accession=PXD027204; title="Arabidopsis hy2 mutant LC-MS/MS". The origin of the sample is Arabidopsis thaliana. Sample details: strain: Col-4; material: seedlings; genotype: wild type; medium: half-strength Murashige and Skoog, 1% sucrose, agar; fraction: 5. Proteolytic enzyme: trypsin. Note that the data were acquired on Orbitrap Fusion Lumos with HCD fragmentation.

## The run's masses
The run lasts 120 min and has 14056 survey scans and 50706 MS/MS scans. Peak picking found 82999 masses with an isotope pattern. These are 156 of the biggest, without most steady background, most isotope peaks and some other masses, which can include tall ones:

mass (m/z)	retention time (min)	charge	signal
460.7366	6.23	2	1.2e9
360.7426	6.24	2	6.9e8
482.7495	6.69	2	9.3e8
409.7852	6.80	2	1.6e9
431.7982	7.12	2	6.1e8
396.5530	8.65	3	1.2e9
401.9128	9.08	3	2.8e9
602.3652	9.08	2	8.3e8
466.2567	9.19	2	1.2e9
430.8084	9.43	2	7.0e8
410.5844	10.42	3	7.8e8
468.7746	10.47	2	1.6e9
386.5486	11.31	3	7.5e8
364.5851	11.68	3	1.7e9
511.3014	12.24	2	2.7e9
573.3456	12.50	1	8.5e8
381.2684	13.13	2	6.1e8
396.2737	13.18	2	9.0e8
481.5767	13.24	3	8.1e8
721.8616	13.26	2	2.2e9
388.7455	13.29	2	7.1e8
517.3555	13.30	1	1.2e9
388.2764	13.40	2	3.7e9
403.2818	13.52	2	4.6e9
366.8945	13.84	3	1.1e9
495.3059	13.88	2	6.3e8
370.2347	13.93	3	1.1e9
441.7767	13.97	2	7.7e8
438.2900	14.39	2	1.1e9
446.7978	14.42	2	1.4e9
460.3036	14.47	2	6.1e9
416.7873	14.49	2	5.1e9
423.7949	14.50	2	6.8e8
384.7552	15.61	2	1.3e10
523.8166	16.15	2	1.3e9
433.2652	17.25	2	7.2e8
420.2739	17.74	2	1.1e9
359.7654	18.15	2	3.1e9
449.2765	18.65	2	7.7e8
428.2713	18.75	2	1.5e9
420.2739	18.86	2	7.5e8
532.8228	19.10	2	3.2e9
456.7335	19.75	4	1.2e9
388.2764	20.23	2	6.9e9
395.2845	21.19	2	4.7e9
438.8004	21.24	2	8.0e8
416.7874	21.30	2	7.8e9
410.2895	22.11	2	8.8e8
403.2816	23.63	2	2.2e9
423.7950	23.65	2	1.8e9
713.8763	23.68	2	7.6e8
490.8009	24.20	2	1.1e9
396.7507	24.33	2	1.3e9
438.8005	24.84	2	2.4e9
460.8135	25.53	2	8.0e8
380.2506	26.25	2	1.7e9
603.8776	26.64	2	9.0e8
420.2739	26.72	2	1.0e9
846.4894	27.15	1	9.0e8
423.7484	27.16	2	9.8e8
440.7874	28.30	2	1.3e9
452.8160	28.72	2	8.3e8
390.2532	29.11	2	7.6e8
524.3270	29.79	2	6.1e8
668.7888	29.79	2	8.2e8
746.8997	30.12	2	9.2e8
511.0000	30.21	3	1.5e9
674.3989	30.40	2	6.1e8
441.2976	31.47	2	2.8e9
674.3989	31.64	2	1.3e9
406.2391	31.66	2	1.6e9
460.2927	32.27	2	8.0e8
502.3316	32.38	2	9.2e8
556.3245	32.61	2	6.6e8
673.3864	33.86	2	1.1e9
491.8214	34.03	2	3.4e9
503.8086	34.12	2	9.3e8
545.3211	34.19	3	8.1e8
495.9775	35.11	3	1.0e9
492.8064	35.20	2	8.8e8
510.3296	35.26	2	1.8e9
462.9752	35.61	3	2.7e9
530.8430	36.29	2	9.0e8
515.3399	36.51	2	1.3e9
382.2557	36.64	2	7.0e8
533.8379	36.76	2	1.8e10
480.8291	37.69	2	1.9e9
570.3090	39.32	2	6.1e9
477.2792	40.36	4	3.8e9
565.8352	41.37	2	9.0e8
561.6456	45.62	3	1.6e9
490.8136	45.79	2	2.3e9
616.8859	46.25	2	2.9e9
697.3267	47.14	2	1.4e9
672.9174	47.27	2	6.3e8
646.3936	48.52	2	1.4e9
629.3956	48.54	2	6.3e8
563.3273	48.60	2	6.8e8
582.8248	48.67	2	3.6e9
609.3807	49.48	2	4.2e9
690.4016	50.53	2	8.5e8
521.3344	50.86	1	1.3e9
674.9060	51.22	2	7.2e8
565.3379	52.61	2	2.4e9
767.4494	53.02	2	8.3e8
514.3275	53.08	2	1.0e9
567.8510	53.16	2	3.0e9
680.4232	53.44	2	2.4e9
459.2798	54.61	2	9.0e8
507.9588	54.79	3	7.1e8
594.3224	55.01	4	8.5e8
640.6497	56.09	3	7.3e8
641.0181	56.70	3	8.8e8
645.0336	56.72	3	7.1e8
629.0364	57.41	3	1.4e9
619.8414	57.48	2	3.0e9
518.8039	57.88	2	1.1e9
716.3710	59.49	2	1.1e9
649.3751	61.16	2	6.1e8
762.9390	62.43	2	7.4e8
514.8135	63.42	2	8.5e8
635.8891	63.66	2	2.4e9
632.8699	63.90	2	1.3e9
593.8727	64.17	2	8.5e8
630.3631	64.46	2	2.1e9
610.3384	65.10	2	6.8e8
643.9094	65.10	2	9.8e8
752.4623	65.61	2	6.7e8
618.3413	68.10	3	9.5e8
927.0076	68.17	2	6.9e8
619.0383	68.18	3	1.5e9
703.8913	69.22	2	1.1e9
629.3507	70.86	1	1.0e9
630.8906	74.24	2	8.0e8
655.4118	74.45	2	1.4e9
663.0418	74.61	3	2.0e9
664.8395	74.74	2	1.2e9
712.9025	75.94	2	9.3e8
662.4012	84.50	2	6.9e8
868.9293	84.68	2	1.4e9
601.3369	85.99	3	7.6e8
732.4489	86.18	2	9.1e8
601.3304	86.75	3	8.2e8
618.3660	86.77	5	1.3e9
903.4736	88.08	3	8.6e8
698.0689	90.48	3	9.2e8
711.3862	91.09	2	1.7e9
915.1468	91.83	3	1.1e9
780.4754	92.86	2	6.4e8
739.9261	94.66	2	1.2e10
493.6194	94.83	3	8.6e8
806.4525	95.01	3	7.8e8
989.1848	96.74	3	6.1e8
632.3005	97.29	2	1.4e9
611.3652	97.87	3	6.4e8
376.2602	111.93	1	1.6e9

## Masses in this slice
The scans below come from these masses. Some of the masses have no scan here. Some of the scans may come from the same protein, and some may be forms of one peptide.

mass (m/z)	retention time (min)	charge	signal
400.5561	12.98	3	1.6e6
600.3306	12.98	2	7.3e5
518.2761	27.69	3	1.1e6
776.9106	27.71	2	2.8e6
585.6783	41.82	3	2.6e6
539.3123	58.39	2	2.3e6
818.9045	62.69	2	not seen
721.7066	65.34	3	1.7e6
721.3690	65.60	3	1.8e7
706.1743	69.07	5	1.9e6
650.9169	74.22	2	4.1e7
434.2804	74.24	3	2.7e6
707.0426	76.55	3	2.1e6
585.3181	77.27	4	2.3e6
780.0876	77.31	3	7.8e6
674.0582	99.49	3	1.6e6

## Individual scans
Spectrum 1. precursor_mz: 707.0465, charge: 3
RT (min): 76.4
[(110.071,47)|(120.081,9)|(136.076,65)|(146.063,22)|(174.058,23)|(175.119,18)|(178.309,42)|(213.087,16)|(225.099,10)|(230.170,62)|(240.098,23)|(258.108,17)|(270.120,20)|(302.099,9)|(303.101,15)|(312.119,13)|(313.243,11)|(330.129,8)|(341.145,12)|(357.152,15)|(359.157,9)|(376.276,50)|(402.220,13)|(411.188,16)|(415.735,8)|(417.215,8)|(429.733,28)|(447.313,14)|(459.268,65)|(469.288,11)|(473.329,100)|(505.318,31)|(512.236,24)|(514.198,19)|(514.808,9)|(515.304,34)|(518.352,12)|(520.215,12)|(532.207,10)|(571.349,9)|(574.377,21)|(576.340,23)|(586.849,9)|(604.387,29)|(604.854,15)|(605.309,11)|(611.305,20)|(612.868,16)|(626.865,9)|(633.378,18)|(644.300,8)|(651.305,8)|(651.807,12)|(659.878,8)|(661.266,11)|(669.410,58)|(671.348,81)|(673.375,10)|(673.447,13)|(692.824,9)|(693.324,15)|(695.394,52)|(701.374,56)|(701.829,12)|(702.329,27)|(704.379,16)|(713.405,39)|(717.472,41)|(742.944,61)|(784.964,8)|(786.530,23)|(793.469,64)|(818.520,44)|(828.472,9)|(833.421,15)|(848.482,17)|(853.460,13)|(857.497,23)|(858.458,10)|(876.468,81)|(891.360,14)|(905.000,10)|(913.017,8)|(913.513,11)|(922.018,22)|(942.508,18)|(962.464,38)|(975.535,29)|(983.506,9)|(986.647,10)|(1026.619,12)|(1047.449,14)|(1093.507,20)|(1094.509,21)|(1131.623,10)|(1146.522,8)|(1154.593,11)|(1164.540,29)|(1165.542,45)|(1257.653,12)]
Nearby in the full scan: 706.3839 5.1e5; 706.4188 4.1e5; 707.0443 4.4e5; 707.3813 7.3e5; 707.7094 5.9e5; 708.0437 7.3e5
Peaks accounted for: y1 at 376.276 | y2 at 505.318 | y3 at 604.387 | y4 at 717.472 | y5 at 818.520 | y7 at 1026.619 | b4 at 605.309 | b5 at 704.379 | b6 at 833.421 | b7 at 962.464 | b8 at 1093.507 | b9 at 1164.540 | b10²⁺ at 651.305 | b11²⁺ at 701.829 | y6-H2O²⁺ at 469.288 | b9-H2O at 1146.522 | b11-H2O²⁺ at 692.824 | precursor-NH3³⁺ at 701.374 | imm H at 110.071 | tag ion at 230.170 | b10²⁺ isotope at 651.807 | b11-H2O²⁺ isotope at 693.324 | b8 isotope at 1094.509
Sequence: (tmt)-SNSSVEEMAHTIVEK(tmt)
Estimated confidence: almost certain
Protein: NADPH-dependent pterin aldehyde reductase (At1g10310, Q9SY73)

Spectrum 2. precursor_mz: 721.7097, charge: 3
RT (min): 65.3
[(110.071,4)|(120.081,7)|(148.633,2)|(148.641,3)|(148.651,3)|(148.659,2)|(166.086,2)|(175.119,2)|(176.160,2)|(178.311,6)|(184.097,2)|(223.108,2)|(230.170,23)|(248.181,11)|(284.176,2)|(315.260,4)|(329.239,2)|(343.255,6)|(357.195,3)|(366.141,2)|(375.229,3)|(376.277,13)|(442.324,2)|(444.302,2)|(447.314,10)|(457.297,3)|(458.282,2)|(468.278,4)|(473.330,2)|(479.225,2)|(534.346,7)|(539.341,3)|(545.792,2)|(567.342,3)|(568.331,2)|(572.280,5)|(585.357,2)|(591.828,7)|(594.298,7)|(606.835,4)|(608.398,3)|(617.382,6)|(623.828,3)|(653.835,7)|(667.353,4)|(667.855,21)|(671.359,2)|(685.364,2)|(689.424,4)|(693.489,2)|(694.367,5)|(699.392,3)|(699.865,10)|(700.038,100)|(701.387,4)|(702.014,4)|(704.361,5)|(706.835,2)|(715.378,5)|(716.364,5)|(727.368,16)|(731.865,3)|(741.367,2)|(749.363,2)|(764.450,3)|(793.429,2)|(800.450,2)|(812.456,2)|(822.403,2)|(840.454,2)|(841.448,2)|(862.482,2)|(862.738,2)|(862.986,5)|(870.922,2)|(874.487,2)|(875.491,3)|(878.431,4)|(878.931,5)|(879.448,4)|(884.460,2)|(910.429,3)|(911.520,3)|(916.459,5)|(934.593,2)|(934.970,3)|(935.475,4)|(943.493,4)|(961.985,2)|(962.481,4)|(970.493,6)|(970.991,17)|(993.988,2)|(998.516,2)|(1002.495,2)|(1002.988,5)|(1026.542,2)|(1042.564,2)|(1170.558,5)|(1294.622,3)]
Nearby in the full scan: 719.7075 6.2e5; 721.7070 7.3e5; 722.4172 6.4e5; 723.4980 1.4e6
Peaks accounted for: y1 at 376.277 | y2 at 447.314 | y3 at 534.346 | y8²⁺ at 623.828 | y10²⁺ at 731.865 | y13²⁺ at 910.429 | b1 at 343.255 | b2 at 457.297 | b3 at 585.357 | b6 at 916.459 | b8²⁺ at 594.298 | b10²⁺ at 741.367 | y4-CH4SO at 617.382 | y5-CH4SO at 764.450 | y6-CH4SO at 911.520 | y7-CH4SO at 1026.542 | y8-CH4SO²⁺ at 591.828 | y10-CH4SO²⁺ at 699.865 | y13-CH4SO²⁺ at 878.431 | b3-H2O at 567.342 | b3-NH3 at 568.331 | b8-NH3 at 1170.558 | a1 at 315.260 | precursor-CH4SO³⁺ at 700.038 | imm F at 120.081 | tag ion at 230.170 | y13-CH4SO²⁺ isotope at 878.931
Sequence: (tmt)-INQDTDRDFFM(ox)SAK(tmt) picked at isotope +1
Estimated confidence: highly likely
Protein: ATP-dependent Clp protease proteolytic subunit 5, chloroplastic (CLPP5, Q9S834)

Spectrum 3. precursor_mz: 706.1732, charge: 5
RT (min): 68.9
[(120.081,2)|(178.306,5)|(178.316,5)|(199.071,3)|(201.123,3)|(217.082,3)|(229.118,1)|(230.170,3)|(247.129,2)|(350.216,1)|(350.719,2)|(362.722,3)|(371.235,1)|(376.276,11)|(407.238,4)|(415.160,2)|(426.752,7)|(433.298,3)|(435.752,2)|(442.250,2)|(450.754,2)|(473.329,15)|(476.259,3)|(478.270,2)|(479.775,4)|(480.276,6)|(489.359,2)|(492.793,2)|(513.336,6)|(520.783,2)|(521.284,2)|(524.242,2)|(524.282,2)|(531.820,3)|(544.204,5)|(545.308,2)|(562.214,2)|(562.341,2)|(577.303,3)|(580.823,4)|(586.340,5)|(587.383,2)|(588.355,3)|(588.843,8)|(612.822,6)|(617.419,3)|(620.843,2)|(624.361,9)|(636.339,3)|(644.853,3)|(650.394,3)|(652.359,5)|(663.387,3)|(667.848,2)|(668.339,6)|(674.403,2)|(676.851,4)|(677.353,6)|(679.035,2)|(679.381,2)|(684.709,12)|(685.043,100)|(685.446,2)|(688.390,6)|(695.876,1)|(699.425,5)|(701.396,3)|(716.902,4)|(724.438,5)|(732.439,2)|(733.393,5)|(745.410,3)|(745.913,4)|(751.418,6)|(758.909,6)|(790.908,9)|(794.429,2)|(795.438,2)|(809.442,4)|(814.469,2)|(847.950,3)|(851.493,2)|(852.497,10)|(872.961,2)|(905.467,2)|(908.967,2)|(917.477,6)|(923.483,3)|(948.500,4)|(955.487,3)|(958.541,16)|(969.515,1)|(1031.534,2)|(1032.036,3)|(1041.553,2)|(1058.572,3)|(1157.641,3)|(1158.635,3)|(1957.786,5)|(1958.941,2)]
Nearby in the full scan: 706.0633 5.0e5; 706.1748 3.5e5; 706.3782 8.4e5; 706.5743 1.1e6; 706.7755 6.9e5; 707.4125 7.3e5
Peaks accounted for: y1 at 376.276 | y2 at 513.336 | y3 at 650.394 | y7²⁺ at 577.303 | y8²⁺ at 612.822 | y9²⁺ at 676.851 | y10²⁺ at 733.393 | y11²⁺ at 790.908 | y14²⁺ at 955.487 | b3 at 587.383 | b4 at 724.438 | b4²⁺ at 362.722 | b5 at 852.497 | b5²⁺ at 426.752 | b7²⁺ at 531.820 | b9²⁺ at 588.843 | b10²⁺ at 624.361 | b11²⁺ at 688.390 | b12²⁺ at 716.902 | b13²⁺ at 745.410 | b14²⁺ at 809.442 | b16²⁺ at 917.477 | b18²⁺ at 1031.534 | y7-CH4SO²⁺ at 545.308 | y8-CH4SO²⁺ at 580.823 | y9-CH4SO²⁺ at 644.853 | y9-H2O²⁺ at 667.848 | y9-NH3²⁺ at 668.339 | y10-CH4SO²⁺ at 701.396 | y11-CH4SO²⁺ at 758.909 | y14-CH4SO²⁺ at 923.483 | b11-H2O²⁺ at 679.381 | b16-NH3²⁺ at 908.967 | int(IHQP) at 476.259 | int(PLGGAQ) at 524.282 | tag ion at 230.170 | y9²⁺ isotope at 677.353 | b13²⁺ isotope at 745.913 | b18²⁺ isotope at 1032.036
Sequence: (tmt)-IMIHQPLGGAQGGQTDIDIQANEM(ox)LHHK(tmt)
Estimated confidence: almost certain
Protein: ATP-dependent Clp protease proteolytic subunit 5, chloroplastic (CLPP5, Q9S834)

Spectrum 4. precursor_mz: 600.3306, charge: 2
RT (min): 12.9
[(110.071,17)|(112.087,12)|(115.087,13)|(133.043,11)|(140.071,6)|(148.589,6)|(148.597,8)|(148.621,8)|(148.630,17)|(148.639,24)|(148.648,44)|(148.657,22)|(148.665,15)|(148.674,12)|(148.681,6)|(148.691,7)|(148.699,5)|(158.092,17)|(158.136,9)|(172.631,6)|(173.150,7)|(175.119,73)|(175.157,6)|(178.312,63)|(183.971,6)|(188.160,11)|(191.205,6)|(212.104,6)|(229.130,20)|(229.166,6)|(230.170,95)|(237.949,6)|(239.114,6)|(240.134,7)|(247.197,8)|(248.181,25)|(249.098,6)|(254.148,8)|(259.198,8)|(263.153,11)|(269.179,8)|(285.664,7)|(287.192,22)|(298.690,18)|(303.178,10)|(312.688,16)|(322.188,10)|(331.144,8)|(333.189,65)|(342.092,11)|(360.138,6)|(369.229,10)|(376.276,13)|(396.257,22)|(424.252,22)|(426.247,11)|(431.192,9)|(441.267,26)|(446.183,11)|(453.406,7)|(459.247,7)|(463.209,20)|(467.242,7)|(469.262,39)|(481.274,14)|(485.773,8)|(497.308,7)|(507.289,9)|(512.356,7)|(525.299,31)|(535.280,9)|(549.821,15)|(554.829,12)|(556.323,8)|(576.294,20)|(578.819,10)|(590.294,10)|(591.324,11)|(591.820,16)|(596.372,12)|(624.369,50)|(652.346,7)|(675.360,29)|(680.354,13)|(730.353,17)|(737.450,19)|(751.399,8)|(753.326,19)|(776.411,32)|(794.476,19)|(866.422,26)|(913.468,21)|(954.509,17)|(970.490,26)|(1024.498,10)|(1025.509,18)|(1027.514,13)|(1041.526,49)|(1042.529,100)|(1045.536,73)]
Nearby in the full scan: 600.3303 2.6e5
Peaks accounted for: y1 at 175.119 | y4 at 463.209 | y5 at 576.294 | y6 at 675.360 | y7 at 776.411 | y8 at 913.468 | b1 at 287.192 | b2 at 424.252 | b3 at 525.299 | b4 at 624.369 | b4²⁺ at 312.688 | b5 at 737.450 | b5²⁺ at 369.229 | b6 at 794.476 | b7 at 954.509 | y1-NH3 at 158.092 | y2-NH3 at 229.130 | y4-NH3 at 446.183 | b3-H2O at 507.289 | a1 at 259.198 | a2 at 396.257 | a3 at 497.308 | a4 at 596.372 | precursor-H2O²⁺ at 591.324 | precursor-NH3²⁺ at 591.820 | int(IGC(cam)) at 331.144 | imm H at 110.071 | imm R-NH3 at 112.087 | imm C(cam) at 133.043 | tag ion at 230.170
Sequence: (tmt)-GHTVIGC(cam)AR
Estimated confidence: almost certain
Protein: NADPH-dependent pterin aldehyde reductase (At1g10310, Q9SY73)

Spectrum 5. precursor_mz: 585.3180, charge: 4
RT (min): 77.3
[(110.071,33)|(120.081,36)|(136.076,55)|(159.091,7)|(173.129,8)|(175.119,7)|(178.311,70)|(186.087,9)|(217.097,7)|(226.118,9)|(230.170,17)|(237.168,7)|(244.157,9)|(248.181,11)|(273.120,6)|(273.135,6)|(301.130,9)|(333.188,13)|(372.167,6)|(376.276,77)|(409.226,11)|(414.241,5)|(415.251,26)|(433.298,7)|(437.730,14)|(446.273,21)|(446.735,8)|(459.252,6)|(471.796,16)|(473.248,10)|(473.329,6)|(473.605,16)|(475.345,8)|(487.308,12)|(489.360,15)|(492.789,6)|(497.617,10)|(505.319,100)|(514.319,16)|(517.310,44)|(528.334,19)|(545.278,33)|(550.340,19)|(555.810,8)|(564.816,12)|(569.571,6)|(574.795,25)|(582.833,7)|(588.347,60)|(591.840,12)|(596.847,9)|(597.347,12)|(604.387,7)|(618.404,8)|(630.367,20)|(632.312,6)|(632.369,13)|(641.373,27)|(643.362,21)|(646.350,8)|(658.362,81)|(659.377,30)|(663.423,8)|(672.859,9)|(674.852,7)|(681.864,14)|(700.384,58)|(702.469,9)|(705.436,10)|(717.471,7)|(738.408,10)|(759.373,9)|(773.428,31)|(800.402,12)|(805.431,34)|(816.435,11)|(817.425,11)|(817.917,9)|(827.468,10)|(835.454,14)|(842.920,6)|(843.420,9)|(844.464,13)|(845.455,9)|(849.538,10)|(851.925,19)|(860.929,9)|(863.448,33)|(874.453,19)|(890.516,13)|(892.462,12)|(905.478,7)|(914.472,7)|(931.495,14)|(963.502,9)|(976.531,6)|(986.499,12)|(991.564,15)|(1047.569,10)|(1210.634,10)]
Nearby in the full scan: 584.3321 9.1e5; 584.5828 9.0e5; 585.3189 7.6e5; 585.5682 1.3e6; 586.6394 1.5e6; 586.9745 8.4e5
Peaks accounted for: y1 at 376.276 | y2 at 505.319 | y3 at 618.404 | y4 at 705.436 | y6 at 890.516 | y7 at 991.564 | y8²⁺ at 564.816 | y9²⁺ at 646.350 | y10²⁺ at 681.864 | y11²⁺ at 738.408 | b2 at 415.251 | b3 at 528.334 | b4 at 643.362 | b5 at 700.384 | b6 at 863.448 | b7 at 976.531 | b8 at 1047.569 | b9 at 1210.634 | b14²⁺ at 860.929 | y2-H2O at 487.308 | y2-H2O²⁺ at 244.157 | y8-H2O²⁺ at 555.810 | y10-H2O²⁺ at 672.859 | b14-H2O²⁺ at 851.925 | a6 at 835.454 | int(GQS) at 273.120 | int(AYH) at 372.167 | imm H at 110.071 | imm Y at 136.076 | tag ion at 230.170
Sequence: (tmt)-ANLN(deam)GYLAYHTGQSLEK(tmt)
Estimated confidence: almost certain
Protein: ATP-dependent Clp protease proteolytic subunit 5, chloroplastic (CLPP5, Q9S834)

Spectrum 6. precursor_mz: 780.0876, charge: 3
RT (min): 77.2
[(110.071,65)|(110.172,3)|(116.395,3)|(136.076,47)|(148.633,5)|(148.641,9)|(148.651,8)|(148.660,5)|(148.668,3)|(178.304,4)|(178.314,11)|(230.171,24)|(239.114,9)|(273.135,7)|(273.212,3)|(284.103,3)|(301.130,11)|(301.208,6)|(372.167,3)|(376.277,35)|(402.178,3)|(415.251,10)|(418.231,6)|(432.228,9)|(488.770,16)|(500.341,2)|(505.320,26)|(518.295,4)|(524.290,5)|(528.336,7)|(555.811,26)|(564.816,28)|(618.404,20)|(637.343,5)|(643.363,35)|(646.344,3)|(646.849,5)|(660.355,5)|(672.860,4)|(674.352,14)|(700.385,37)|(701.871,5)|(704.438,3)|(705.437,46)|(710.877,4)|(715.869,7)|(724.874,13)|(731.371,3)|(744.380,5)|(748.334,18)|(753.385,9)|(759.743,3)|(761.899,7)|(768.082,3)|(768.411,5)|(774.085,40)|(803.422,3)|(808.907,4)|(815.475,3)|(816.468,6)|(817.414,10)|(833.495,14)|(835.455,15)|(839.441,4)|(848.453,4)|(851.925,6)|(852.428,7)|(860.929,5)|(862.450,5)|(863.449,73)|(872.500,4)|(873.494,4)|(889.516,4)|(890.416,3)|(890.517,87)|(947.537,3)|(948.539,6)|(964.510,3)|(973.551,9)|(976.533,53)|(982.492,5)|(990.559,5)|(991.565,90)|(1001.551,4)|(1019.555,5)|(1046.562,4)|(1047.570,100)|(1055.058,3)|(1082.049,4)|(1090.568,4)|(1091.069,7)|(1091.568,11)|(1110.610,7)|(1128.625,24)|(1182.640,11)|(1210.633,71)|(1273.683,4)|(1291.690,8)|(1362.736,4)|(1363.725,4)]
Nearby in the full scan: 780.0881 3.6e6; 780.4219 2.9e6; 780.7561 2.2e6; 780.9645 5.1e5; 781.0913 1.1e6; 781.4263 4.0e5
Same neutral mass as scan 5, in a different charge state and at about the same time. Shared peaks include scan 5's y1, y2, y3, y4, y6, y7, y8²⁺ and y9²⁺.
Peaks accounted for: y1 at 376.277 | y2 at 505.320 | y3 at 618.404 | y4 at 705.437 | y5 at 833.495 | y6 at 890.517 | y7 at 991.565 | y8 at 1128.625 | y8²⁺ at 564.816 | y9 at 1291.690 | y9²⁺ at 646.344 | y10 at 1362.736 | y13²⁺ at 848.453 | b1 at 301.208 | b2 at 415.251 | b3 at 528.336 | b4 at 643.363 | b5 at 700.385 | b6 at 863.449 | b7 at 976.533 | b8 at 1047.570 | b9 at 1210.633 | b10²⁺ at 674.352 | b11²⁺ at 724.874 | b12²⁺ at 753.385 | b13²⁺ at 817.414 | b14²⁺ at 860.929 | y5-NH3 at 816.468 | y6-H2O at 872.500 | y6-NH3 at 873.494 | y7-H2O at 973.551 | y8-H2O at 1110.610 | y8-H2O²⁺ at 555.811 | y9-H2O at 1273.683 | y9-H2O²⁺ at 637.343 | y10-H2O²⁺ at 672.860 | y13-H2O²⁺ at 839.441 | b11-H2O²⁺ at 715.869 | b12-H2O²⁺ at 744.380 | b13-NH3²⁺ at 808.907 | b14-H2O²⁺ at 851.925 | a1 at 273.212 | a3 at 500.341 | a6 at 835.455 | a7 at 948.539 | a9 at 1182.640 | precursor-H2O³⁺ at 774.085 | int(HT) at 239.114 | int(YH-CO) at 273.135 | int(YH) at 301.130 | int(AYH) at 372.167 | int(YHT) at 402.178 | imm H at 110.071 | imm Y at 136.076 | tag ion at 230.171 | b14-H2O²⁺ isotope at 852.428
Sequence: (tmt)-ANLN(deam)GYLAYHTGQSLEK(tmt)
Estimated confidence: almost certain
Protein: ATP-dependent Clp protease proteolytic subunit 5, chloroplastic (CLPP5, Q9S834)

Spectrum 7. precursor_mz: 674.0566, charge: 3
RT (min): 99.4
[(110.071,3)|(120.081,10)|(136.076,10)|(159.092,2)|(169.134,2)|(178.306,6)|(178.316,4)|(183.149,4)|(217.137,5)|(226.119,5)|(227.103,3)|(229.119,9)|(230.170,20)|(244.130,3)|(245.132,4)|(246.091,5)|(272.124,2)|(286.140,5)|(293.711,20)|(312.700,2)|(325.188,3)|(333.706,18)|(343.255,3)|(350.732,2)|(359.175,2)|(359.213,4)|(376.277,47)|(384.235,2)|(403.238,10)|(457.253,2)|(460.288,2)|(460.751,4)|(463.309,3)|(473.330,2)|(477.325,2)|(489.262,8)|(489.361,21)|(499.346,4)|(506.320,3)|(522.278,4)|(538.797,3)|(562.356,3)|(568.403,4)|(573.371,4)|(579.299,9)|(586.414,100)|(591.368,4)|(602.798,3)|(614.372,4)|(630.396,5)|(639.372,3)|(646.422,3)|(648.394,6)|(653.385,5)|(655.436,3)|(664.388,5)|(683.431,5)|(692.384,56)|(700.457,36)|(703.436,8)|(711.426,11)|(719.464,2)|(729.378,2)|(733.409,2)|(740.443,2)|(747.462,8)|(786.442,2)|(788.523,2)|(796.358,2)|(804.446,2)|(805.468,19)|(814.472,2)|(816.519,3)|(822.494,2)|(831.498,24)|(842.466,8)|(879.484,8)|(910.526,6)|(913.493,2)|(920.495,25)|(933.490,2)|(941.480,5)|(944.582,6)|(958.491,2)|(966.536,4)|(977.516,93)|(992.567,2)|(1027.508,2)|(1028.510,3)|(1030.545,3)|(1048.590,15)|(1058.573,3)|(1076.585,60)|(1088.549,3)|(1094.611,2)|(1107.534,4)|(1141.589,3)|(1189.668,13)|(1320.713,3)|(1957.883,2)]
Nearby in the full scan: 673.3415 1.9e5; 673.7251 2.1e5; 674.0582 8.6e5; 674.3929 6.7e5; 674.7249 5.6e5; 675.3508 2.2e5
Peaks accounted for: y1 at 376.277 | y2 at 489.361 | y3 at 586.414 | y3²⁺ at 293.711 | y4 at 700.457 | y4²⁺ at 350.732 | y5 at 831.498 | y6 at 944.582 | b1 at 359.213 | b2 at 522.278 | b3 at 579.299 | b4 at 692.384 | b5 at 805.468 | b6 at 920.495 | b7 at 977.516 | b8 at 1076.585 | b9 at 1189.668 | b10 at 1320.713 | y3-H2O at 568.403 | y4-NH3 at 683.431 | y5-NH3 at 814.472 | b8-H2O at 1058.573 | a4 at 664.388 | a8 at 1048.590 | int(IM-CO) at 217.137 | int(ID) at 229.119 | int(IM) at 245.132 | int(MN) at 246.091 | int(DGV) at 272.124 | int(IDG) at 286.140 | int(NPL) at 325.188 | int(IMN) at 359.175 | imm Y at 136.076 | tag ion at 230.170
Sequence: (tmt)-EYGLIDGVIMNPLK(tmt)
Estimated confidence: almost certain
Protein: ATP-dependent Clp protease proteolytic subunit 5, chloroplastic (CLPP5, Q9S834)

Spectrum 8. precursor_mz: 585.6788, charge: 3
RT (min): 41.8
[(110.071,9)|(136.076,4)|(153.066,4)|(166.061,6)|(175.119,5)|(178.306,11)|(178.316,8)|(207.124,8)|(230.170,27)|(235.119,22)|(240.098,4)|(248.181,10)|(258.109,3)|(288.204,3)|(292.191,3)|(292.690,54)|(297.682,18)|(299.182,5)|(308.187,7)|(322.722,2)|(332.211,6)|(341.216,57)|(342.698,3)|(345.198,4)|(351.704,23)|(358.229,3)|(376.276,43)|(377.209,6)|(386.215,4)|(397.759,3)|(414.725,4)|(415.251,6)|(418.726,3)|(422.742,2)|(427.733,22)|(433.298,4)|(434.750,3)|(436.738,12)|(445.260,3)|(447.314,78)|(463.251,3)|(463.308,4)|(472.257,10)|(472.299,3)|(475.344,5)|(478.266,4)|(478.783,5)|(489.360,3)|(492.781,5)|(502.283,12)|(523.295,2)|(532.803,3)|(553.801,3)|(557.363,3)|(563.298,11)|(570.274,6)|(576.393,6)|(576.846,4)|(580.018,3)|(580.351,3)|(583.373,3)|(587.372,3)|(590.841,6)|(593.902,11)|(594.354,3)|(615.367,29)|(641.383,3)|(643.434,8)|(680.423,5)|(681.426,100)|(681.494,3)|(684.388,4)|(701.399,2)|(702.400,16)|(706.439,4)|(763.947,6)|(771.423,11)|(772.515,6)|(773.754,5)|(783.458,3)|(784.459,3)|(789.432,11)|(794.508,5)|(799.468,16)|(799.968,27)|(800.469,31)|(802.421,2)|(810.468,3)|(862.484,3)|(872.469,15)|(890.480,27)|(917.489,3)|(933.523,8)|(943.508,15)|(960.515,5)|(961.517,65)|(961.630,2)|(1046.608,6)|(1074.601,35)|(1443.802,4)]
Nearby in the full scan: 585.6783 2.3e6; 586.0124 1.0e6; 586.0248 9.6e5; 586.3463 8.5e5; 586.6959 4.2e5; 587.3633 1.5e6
Peaks accounted for: y1 at 376.276 | y2 at 447.314 | y3²⁺ at 292.690 | y4 at 681.426 | y4²⁺ at 341.216 | y5 at 794.508 | y5²⁺ at 397.759 | b2 at 415.251 | b3 at 502.283 | b4 at 615.367 | b5 at 702.400 | b6 at 789.432 | b7 at 890.480 | b8 at 961.517 | b9 at 1074.601 | b5-H2O at 684.388 | b6-H2O at 771.423 | b7-H2O at 872.469 | b8-H2O at 943.508 | a4 at 587.372 | a7 at 862.484 | a8 at 933.523 | a9 at 1046.608 | int(PH-CO) at 207.124 | int(PH) at 235.119 | imm H at 110.071 | tag ion at 230.170
Sequence: (tmt)-GQSLSSTALPHAK(tmt)
Estimated confidence: almost certain
Protein: Subtilisin-like protease SBT5.3 (AIR3, Q9ZSP5)

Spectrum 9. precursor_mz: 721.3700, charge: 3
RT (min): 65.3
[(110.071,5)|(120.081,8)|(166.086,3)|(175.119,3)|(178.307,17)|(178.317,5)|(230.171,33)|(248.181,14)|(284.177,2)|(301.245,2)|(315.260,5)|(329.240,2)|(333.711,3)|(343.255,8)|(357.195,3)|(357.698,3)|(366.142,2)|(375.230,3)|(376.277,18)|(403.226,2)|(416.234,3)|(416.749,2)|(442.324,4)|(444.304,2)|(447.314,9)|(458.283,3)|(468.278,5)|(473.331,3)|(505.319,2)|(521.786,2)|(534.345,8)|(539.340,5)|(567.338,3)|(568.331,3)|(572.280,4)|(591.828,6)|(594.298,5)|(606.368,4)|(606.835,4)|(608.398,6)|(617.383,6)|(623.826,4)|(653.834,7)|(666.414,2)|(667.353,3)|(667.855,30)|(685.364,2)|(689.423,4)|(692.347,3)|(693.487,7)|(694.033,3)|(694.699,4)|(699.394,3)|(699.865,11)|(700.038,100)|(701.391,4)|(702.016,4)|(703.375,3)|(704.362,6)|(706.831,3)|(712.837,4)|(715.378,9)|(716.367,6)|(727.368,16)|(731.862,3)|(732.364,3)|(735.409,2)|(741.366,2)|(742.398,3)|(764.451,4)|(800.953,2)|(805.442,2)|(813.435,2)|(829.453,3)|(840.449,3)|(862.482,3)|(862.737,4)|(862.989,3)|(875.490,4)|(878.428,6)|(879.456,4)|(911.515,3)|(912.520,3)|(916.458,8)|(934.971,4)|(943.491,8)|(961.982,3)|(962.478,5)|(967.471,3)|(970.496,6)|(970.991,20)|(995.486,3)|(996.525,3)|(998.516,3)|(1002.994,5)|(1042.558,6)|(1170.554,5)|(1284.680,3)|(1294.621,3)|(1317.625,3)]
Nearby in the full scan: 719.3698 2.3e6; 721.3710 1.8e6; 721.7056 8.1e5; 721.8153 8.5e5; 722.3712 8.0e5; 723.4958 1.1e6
Peaks accounted for: y1 at 376.277 | y2 at 447.314 | y3 at 534.345 | y8²⁺ at 623.826 | y10²⁺ at 731.862 | b1 at 343.255 | b6 at 916.458 | b8²⁺ at 594.298 | b10²⁺ at 741.366 | y4-CH4SO at 617.383 | y5-CH4SO at 764.451 | y6-CH4SO at 911.515 | y8-CH4SO²⁺ at 591.828 | y10-CH4SO²⁺ at 699.865 | b3-NH3 at 568.331 | b8-NH3 at 1170.554 | b9-NH3 at 1317.625 | b10-H2O²⁺ at 732.364 | a1 at 315.260 | precursor-CH4SO³⁺ at 700.038 | imm F at 120.081 | tag ion at 230.171 | y6-CH4SO isotope at 912.520
Sequence: (tmt)-INQDTDRDFFM(ox)SAK(tmt)
Estimated confidence: almost certain
Protein: ATP-dependent Clp protease proteolytic subunit 5, chloroplastic (CLPP5, Q9S834)

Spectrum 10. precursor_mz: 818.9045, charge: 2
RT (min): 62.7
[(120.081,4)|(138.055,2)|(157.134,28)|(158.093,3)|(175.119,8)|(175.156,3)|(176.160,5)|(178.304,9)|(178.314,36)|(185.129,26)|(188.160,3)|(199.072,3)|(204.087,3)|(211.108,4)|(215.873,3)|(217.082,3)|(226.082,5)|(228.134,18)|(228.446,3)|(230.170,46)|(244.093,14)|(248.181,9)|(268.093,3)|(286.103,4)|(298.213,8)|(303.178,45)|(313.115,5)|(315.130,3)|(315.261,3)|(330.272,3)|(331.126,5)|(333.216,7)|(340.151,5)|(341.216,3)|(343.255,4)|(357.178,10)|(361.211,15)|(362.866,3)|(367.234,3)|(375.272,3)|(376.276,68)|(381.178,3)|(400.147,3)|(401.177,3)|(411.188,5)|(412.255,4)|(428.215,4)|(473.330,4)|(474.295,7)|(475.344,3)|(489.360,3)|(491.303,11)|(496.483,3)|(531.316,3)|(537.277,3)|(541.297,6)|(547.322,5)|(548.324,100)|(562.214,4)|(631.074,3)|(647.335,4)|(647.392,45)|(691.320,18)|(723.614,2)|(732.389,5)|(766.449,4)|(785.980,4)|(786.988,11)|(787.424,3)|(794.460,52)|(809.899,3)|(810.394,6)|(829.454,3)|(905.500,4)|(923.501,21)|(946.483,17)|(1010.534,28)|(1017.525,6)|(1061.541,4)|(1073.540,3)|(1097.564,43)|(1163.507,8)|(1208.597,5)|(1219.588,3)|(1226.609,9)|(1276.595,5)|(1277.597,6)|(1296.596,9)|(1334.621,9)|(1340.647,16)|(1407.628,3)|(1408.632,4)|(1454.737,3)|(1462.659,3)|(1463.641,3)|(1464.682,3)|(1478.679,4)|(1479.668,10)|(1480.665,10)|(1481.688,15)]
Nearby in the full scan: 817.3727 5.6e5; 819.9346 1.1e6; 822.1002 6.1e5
Peaks accounted for: y1 at 175.119 | y3 at 303.178 | y7 at 691.320 | y12 at 1163.507 | y13 at 1276.595 | b1 at 361.211 | b2 at 474.295 | b3 at 531.316 | b5 at 732.389 | b7 at 946.483 | b8 at 1017.525 | b10 at 1219.588 | b11 at 1334.621 | y1-NH3 at 158.093 | y4-NH3 at 401.177 | a1 at 333.216 | precursor-H2O²⁺ at 809.899 | precursor-NH3²⁺ at 810.394 | tag ion at 230.170 | y13 isotope at 1277.597
Sequence: (tmt)-MLGNSVDAMADGAR
Estimated confidence: almost certain
Protein: Protein CONSERVED ONLY IN THE GREEN LINEAGE 160, chloroplastic (CGL160, O82279)

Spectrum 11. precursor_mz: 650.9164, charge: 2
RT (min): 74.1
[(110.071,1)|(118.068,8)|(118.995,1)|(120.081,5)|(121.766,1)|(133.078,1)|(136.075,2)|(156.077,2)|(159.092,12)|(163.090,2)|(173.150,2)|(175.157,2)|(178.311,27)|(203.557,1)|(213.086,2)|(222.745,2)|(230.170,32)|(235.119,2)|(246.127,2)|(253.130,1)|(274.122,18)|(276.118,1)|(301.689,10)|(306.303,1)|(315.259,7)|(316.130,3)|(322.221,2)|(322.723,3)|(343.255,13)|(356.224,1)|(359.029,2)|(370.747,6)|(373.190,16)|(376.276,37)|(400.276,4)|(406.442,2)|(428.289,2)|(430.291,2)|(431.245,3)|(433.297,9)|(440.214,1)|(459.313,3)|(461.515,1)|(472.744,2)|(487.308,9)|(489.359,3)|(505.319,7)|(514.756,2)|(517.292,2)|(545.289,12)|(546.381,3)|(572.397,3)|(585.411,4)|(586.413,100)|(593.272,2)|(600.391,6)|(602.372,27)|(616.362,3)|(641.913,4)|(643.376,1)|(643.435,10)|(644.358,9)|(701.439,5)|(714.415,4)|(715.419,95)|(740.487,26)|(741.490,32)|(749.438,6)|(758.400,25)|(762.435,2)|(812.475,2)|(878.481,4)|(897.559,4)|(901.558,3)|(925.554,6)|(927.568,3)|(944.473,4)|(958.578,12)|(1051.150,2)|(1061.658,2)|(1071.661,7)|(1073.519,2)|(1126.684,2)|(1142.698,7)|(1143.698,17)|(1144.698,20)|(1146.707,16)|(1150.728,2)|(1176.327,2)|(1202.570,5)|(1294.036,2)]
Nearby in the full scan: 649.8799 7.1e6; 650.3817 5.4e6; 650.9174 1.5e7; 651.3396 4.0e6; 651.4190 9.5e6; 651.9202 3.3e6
Peaks accounted for: y1 at 376.276 | y2 at 489.359 | y3 at 586.413 | y4 at 701.439 | y6 at 901.558 | y7 at 958.578 | b1 at 343.255 | b2 at 400.276 | b3 at 487.308 | b4 at 600.391 | b5 at 715.419 | b6 at 812.475 | b7 at 925.554 | a1 at 315.259 | a3 at 459.313 | a4 at 572.397 | a7 at 897.559 | precursor-H2O²⁺ at 641.913 | tag ion at 230.170
Sequence: (tmt)-LGSLDPIK(tmt)
Estimated confidence: almost certain
Protein: Subtilisin-like protease SBT5.3 (AIR3, Q9ZSP5)
Likely co-fragmented peptide: (tmt)-SGGNVNWEEFPEK(tmt) [z=3] - b3 at 431.245 | y2 at 505.319 | b4 at 545.289 | y3 at 602.372 | b5 at 644.358 | y4 at 749.438 | b6 at 758.400 | y5 at 878.481 | b7 at 944.473 | b8 at 1073.519 | b9 at 1202.570

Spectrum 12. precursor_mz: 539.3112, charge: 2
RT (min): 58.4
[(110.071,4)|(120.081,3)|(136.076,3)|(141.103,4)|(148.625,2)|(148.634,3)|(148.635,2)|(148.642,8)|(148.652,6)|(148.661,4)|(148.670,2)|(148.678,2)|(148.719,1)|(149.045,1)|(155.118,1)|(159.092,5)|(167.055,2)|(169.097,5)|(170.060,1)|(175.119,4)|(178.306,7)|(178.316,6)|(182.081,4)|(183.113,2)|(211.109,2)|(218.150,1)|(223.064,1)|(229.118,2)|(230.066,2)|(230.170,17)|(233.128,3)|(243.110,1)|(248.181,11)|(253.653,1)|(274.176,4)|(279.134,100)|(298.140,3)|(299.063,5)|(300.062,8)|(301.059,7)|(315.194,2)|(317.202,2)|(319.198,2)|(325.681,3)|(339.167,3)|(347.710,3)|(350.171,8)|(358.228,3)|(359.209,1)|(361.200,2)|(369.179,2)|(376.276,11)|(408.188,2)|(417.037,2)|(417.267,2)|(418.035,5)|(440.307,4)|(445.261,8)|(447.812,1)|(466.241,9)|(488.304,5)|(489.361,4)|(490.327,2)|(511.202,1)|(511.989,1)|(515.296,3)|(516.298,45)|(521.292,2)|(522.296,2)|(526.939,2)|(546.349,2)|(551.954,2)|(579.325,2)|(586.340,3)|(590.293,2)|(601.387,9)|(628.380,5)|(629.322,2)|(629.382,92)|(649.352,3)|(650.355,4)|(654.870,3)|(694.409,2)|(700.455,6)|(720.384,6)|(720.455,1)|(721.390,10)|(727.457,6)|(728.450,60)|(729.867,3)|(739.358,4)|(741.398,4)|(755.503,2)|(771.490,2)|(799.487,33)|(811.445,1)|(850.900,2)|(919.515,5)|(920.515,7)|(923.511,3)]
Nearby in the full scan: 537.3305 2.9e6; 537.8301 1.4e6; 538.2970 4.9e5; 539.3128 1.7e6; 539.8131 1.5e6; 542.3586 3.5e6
Peaks accounted for: y1 at 182.081 | y2 at 279.134 | y3 at 350.171 | b1 at 317.202 | b3 at 445.261 | b4 at 516.298 | b5 at 629.382 | b6 at 728.450 | b7 at 799.487 | a3 at 417.267 | a4 at 488.304 | a5 at 601.387 | a6 at 700.455 | a7 at 771.490 | int(AP-CO) at 141.103 | int(AP) at 169.097 | imm Y at 136.076 | tag ion at 230.170
Sequence: (tmt)-SGAALVAPY
Estimated confidence: almost certain
Protein: NADPH-dependent pterin aldehyde reductase (At1g10310, Q9SY73)

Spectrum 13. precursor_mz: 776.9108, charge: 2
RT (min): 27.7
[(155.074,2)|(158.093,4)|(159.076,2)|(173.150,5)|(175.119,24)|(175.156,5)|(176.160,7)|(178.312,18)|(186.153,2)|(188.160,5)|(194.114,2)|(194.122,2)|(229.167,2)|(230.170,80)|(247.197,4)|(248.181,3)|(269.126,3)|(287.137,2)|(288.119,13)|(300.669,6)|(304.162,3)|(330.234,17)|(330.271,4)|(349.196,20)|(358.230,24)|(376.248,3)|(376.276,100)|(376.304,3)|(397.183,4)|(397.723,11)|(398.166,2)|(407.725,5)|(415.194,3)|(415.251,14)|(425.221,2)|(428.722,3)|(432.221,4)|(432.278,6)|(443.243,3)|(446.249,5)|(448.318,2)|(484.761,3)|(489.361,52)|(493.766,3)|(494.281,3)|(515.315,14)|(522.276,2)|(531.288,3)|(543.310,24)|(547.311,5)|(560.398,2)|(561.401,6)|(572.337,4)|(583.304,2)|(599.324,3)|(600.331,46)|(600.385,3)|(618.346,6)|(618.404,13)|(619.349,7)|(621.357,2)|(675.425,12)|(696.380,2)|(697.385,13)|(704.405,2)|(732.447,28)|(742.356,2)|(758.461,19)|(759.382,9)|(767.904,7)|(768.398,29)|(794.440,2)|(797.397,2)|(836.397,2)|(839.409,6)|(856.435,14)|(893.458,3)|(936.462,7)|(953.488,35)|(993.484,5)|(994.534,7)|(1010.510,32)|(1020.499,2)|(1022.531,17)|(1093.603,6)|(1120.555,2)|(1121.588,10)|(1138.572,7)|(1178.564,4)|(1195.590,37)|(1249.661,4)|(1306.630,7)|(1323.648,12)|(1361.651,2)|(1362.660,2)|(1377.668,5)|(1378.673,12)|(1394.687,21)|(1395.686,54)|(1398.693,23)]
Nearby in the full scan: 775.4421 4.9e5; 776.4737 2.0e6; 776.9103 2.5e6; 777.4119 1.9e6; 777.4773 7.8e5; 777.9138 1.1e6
Peaks accounted for: y1 at 175.119 | y2 at 304.162 | y3 at 432.221 | y4 at 531.288 | y6 at 759.382 | y7 at 856.435 | y7²⁺ at 428.722 | y8 at 953.488 | y9 at 1010.510 | y10 at 1138.572 | y11 at 1195.590 | b1 at 358.230 | b2 at 415.251 | b3 at 543.310 | b4 at 600.331 | b5 at 697.385 | b6 at 794.440 | b8 at 1022.531 | b10 at 1249.661 | y1-NH3 at 158.093 | y2-NH3 at 287.137 | y3-NH3 at 415.194 | y6-NH3 at 742.356 | y7-NH3 at 839.409 | y8-NH3 at 936.462 | y9-NH3 at 993.484 | y10-H2O at 1120.555 | y11-NH3 at 1178.564 | b4-NH3 at 583.304 | a1 at 330.234 | a3 at 515.315 | a4 at 572.337 | a8 at 994.534 | precursor-H2O²⁺ at 767.904 | precursor-NH3²⁺ at 768.398 | int(PPMV) at 425.221 | int(PPPMV) at 522.276 | tag ion at 230.170
Sequence: (tmt)-QGQGPPPMVQER
Estimated confidence: almost certain
Protein: ATP-dependent Clp protease proteolytic subunit 5, chloroplastic (CLPP5, Q9S834)

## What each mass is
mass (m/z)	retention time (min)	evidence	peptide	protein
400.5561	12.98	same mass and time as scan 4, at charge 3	(tmt)-GHTVIGC(cam)AR	At1g10310
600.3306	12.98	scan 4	(tmt)-GHTVIGC(cam)AR	At1g10310
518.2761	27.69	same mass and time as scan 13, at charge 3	(tmt)-QGQGPPPMVQER	CLPP5
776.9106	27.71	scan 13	(tmt)-QGQGPPPMVQER	CLPP5
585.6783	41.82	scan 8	(tmt)-GQSLSSTALPHAK(tmt)	AIR3
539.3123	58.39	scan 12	(tmt)-SGAALVAPY	At1g10310
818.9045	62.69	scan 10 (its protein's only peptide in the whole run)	(tmt)-MLGNSVDAMADGAR	CGL160 (rests on one peptide)
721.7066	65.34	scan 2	(tmt)-INQDTDRDFFM(ox)SAK(tmt) picked at isotope +1	CLPP5
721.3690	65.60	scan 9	(tmt)-INQDTDRDFFM(ox)SAK(tmt)	CLPP5
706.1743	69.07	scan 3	(tmt)-IMIHQPLGGAQGGQTDIDIQANEM(ox)LHHK(tmt)	CLPP5
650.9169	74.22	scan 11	(tmt)-LGSLDPIK(tmt)	AIR3
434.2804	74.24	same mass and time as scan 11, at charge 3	(tmt)-LGSLDPIK(tmt)	AIR3
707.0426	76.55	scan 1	(tmt)-SNSSVEEMAHTIVEK(tmt)	At1g10310
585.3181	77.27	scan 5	(tmt)-ANLN(deam)GYLAYHTGQSLEK(tmt)	CLPP5
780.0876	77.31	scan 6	(tmt)-ANLN(deam)GYLAYHTGQSLEK(tmt)	CLPP5
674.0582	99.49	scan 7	(tmt)-EYGLIDGVIMNPLK(tmt)	CLPP5

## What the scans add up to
- Scans 1, 4 and 12: 3 peptides of NADPH-dependent pterin aldehyde reductase (At1g10310, Q9SY73). These scans cover residues 41-49, 76-90 and 158-166 of its 242 residues.
- Scans 2, 3, 5, 6, 7, 9 and 13: 5 peptides of ATP-dependent Clp protease proteolytic subunit 5, chloroplastic (CLPP5, Q9S834). These scans cover residues 100-111, 215-273 and 277-290 of its 298 residues.
- Scans 8 and 11: 2 peptides of Subtilisin-like protease SBT5.3 (AIR3, Q9ZSP5). These scans cover residues 370-382 and 407-414 of its 772 residues.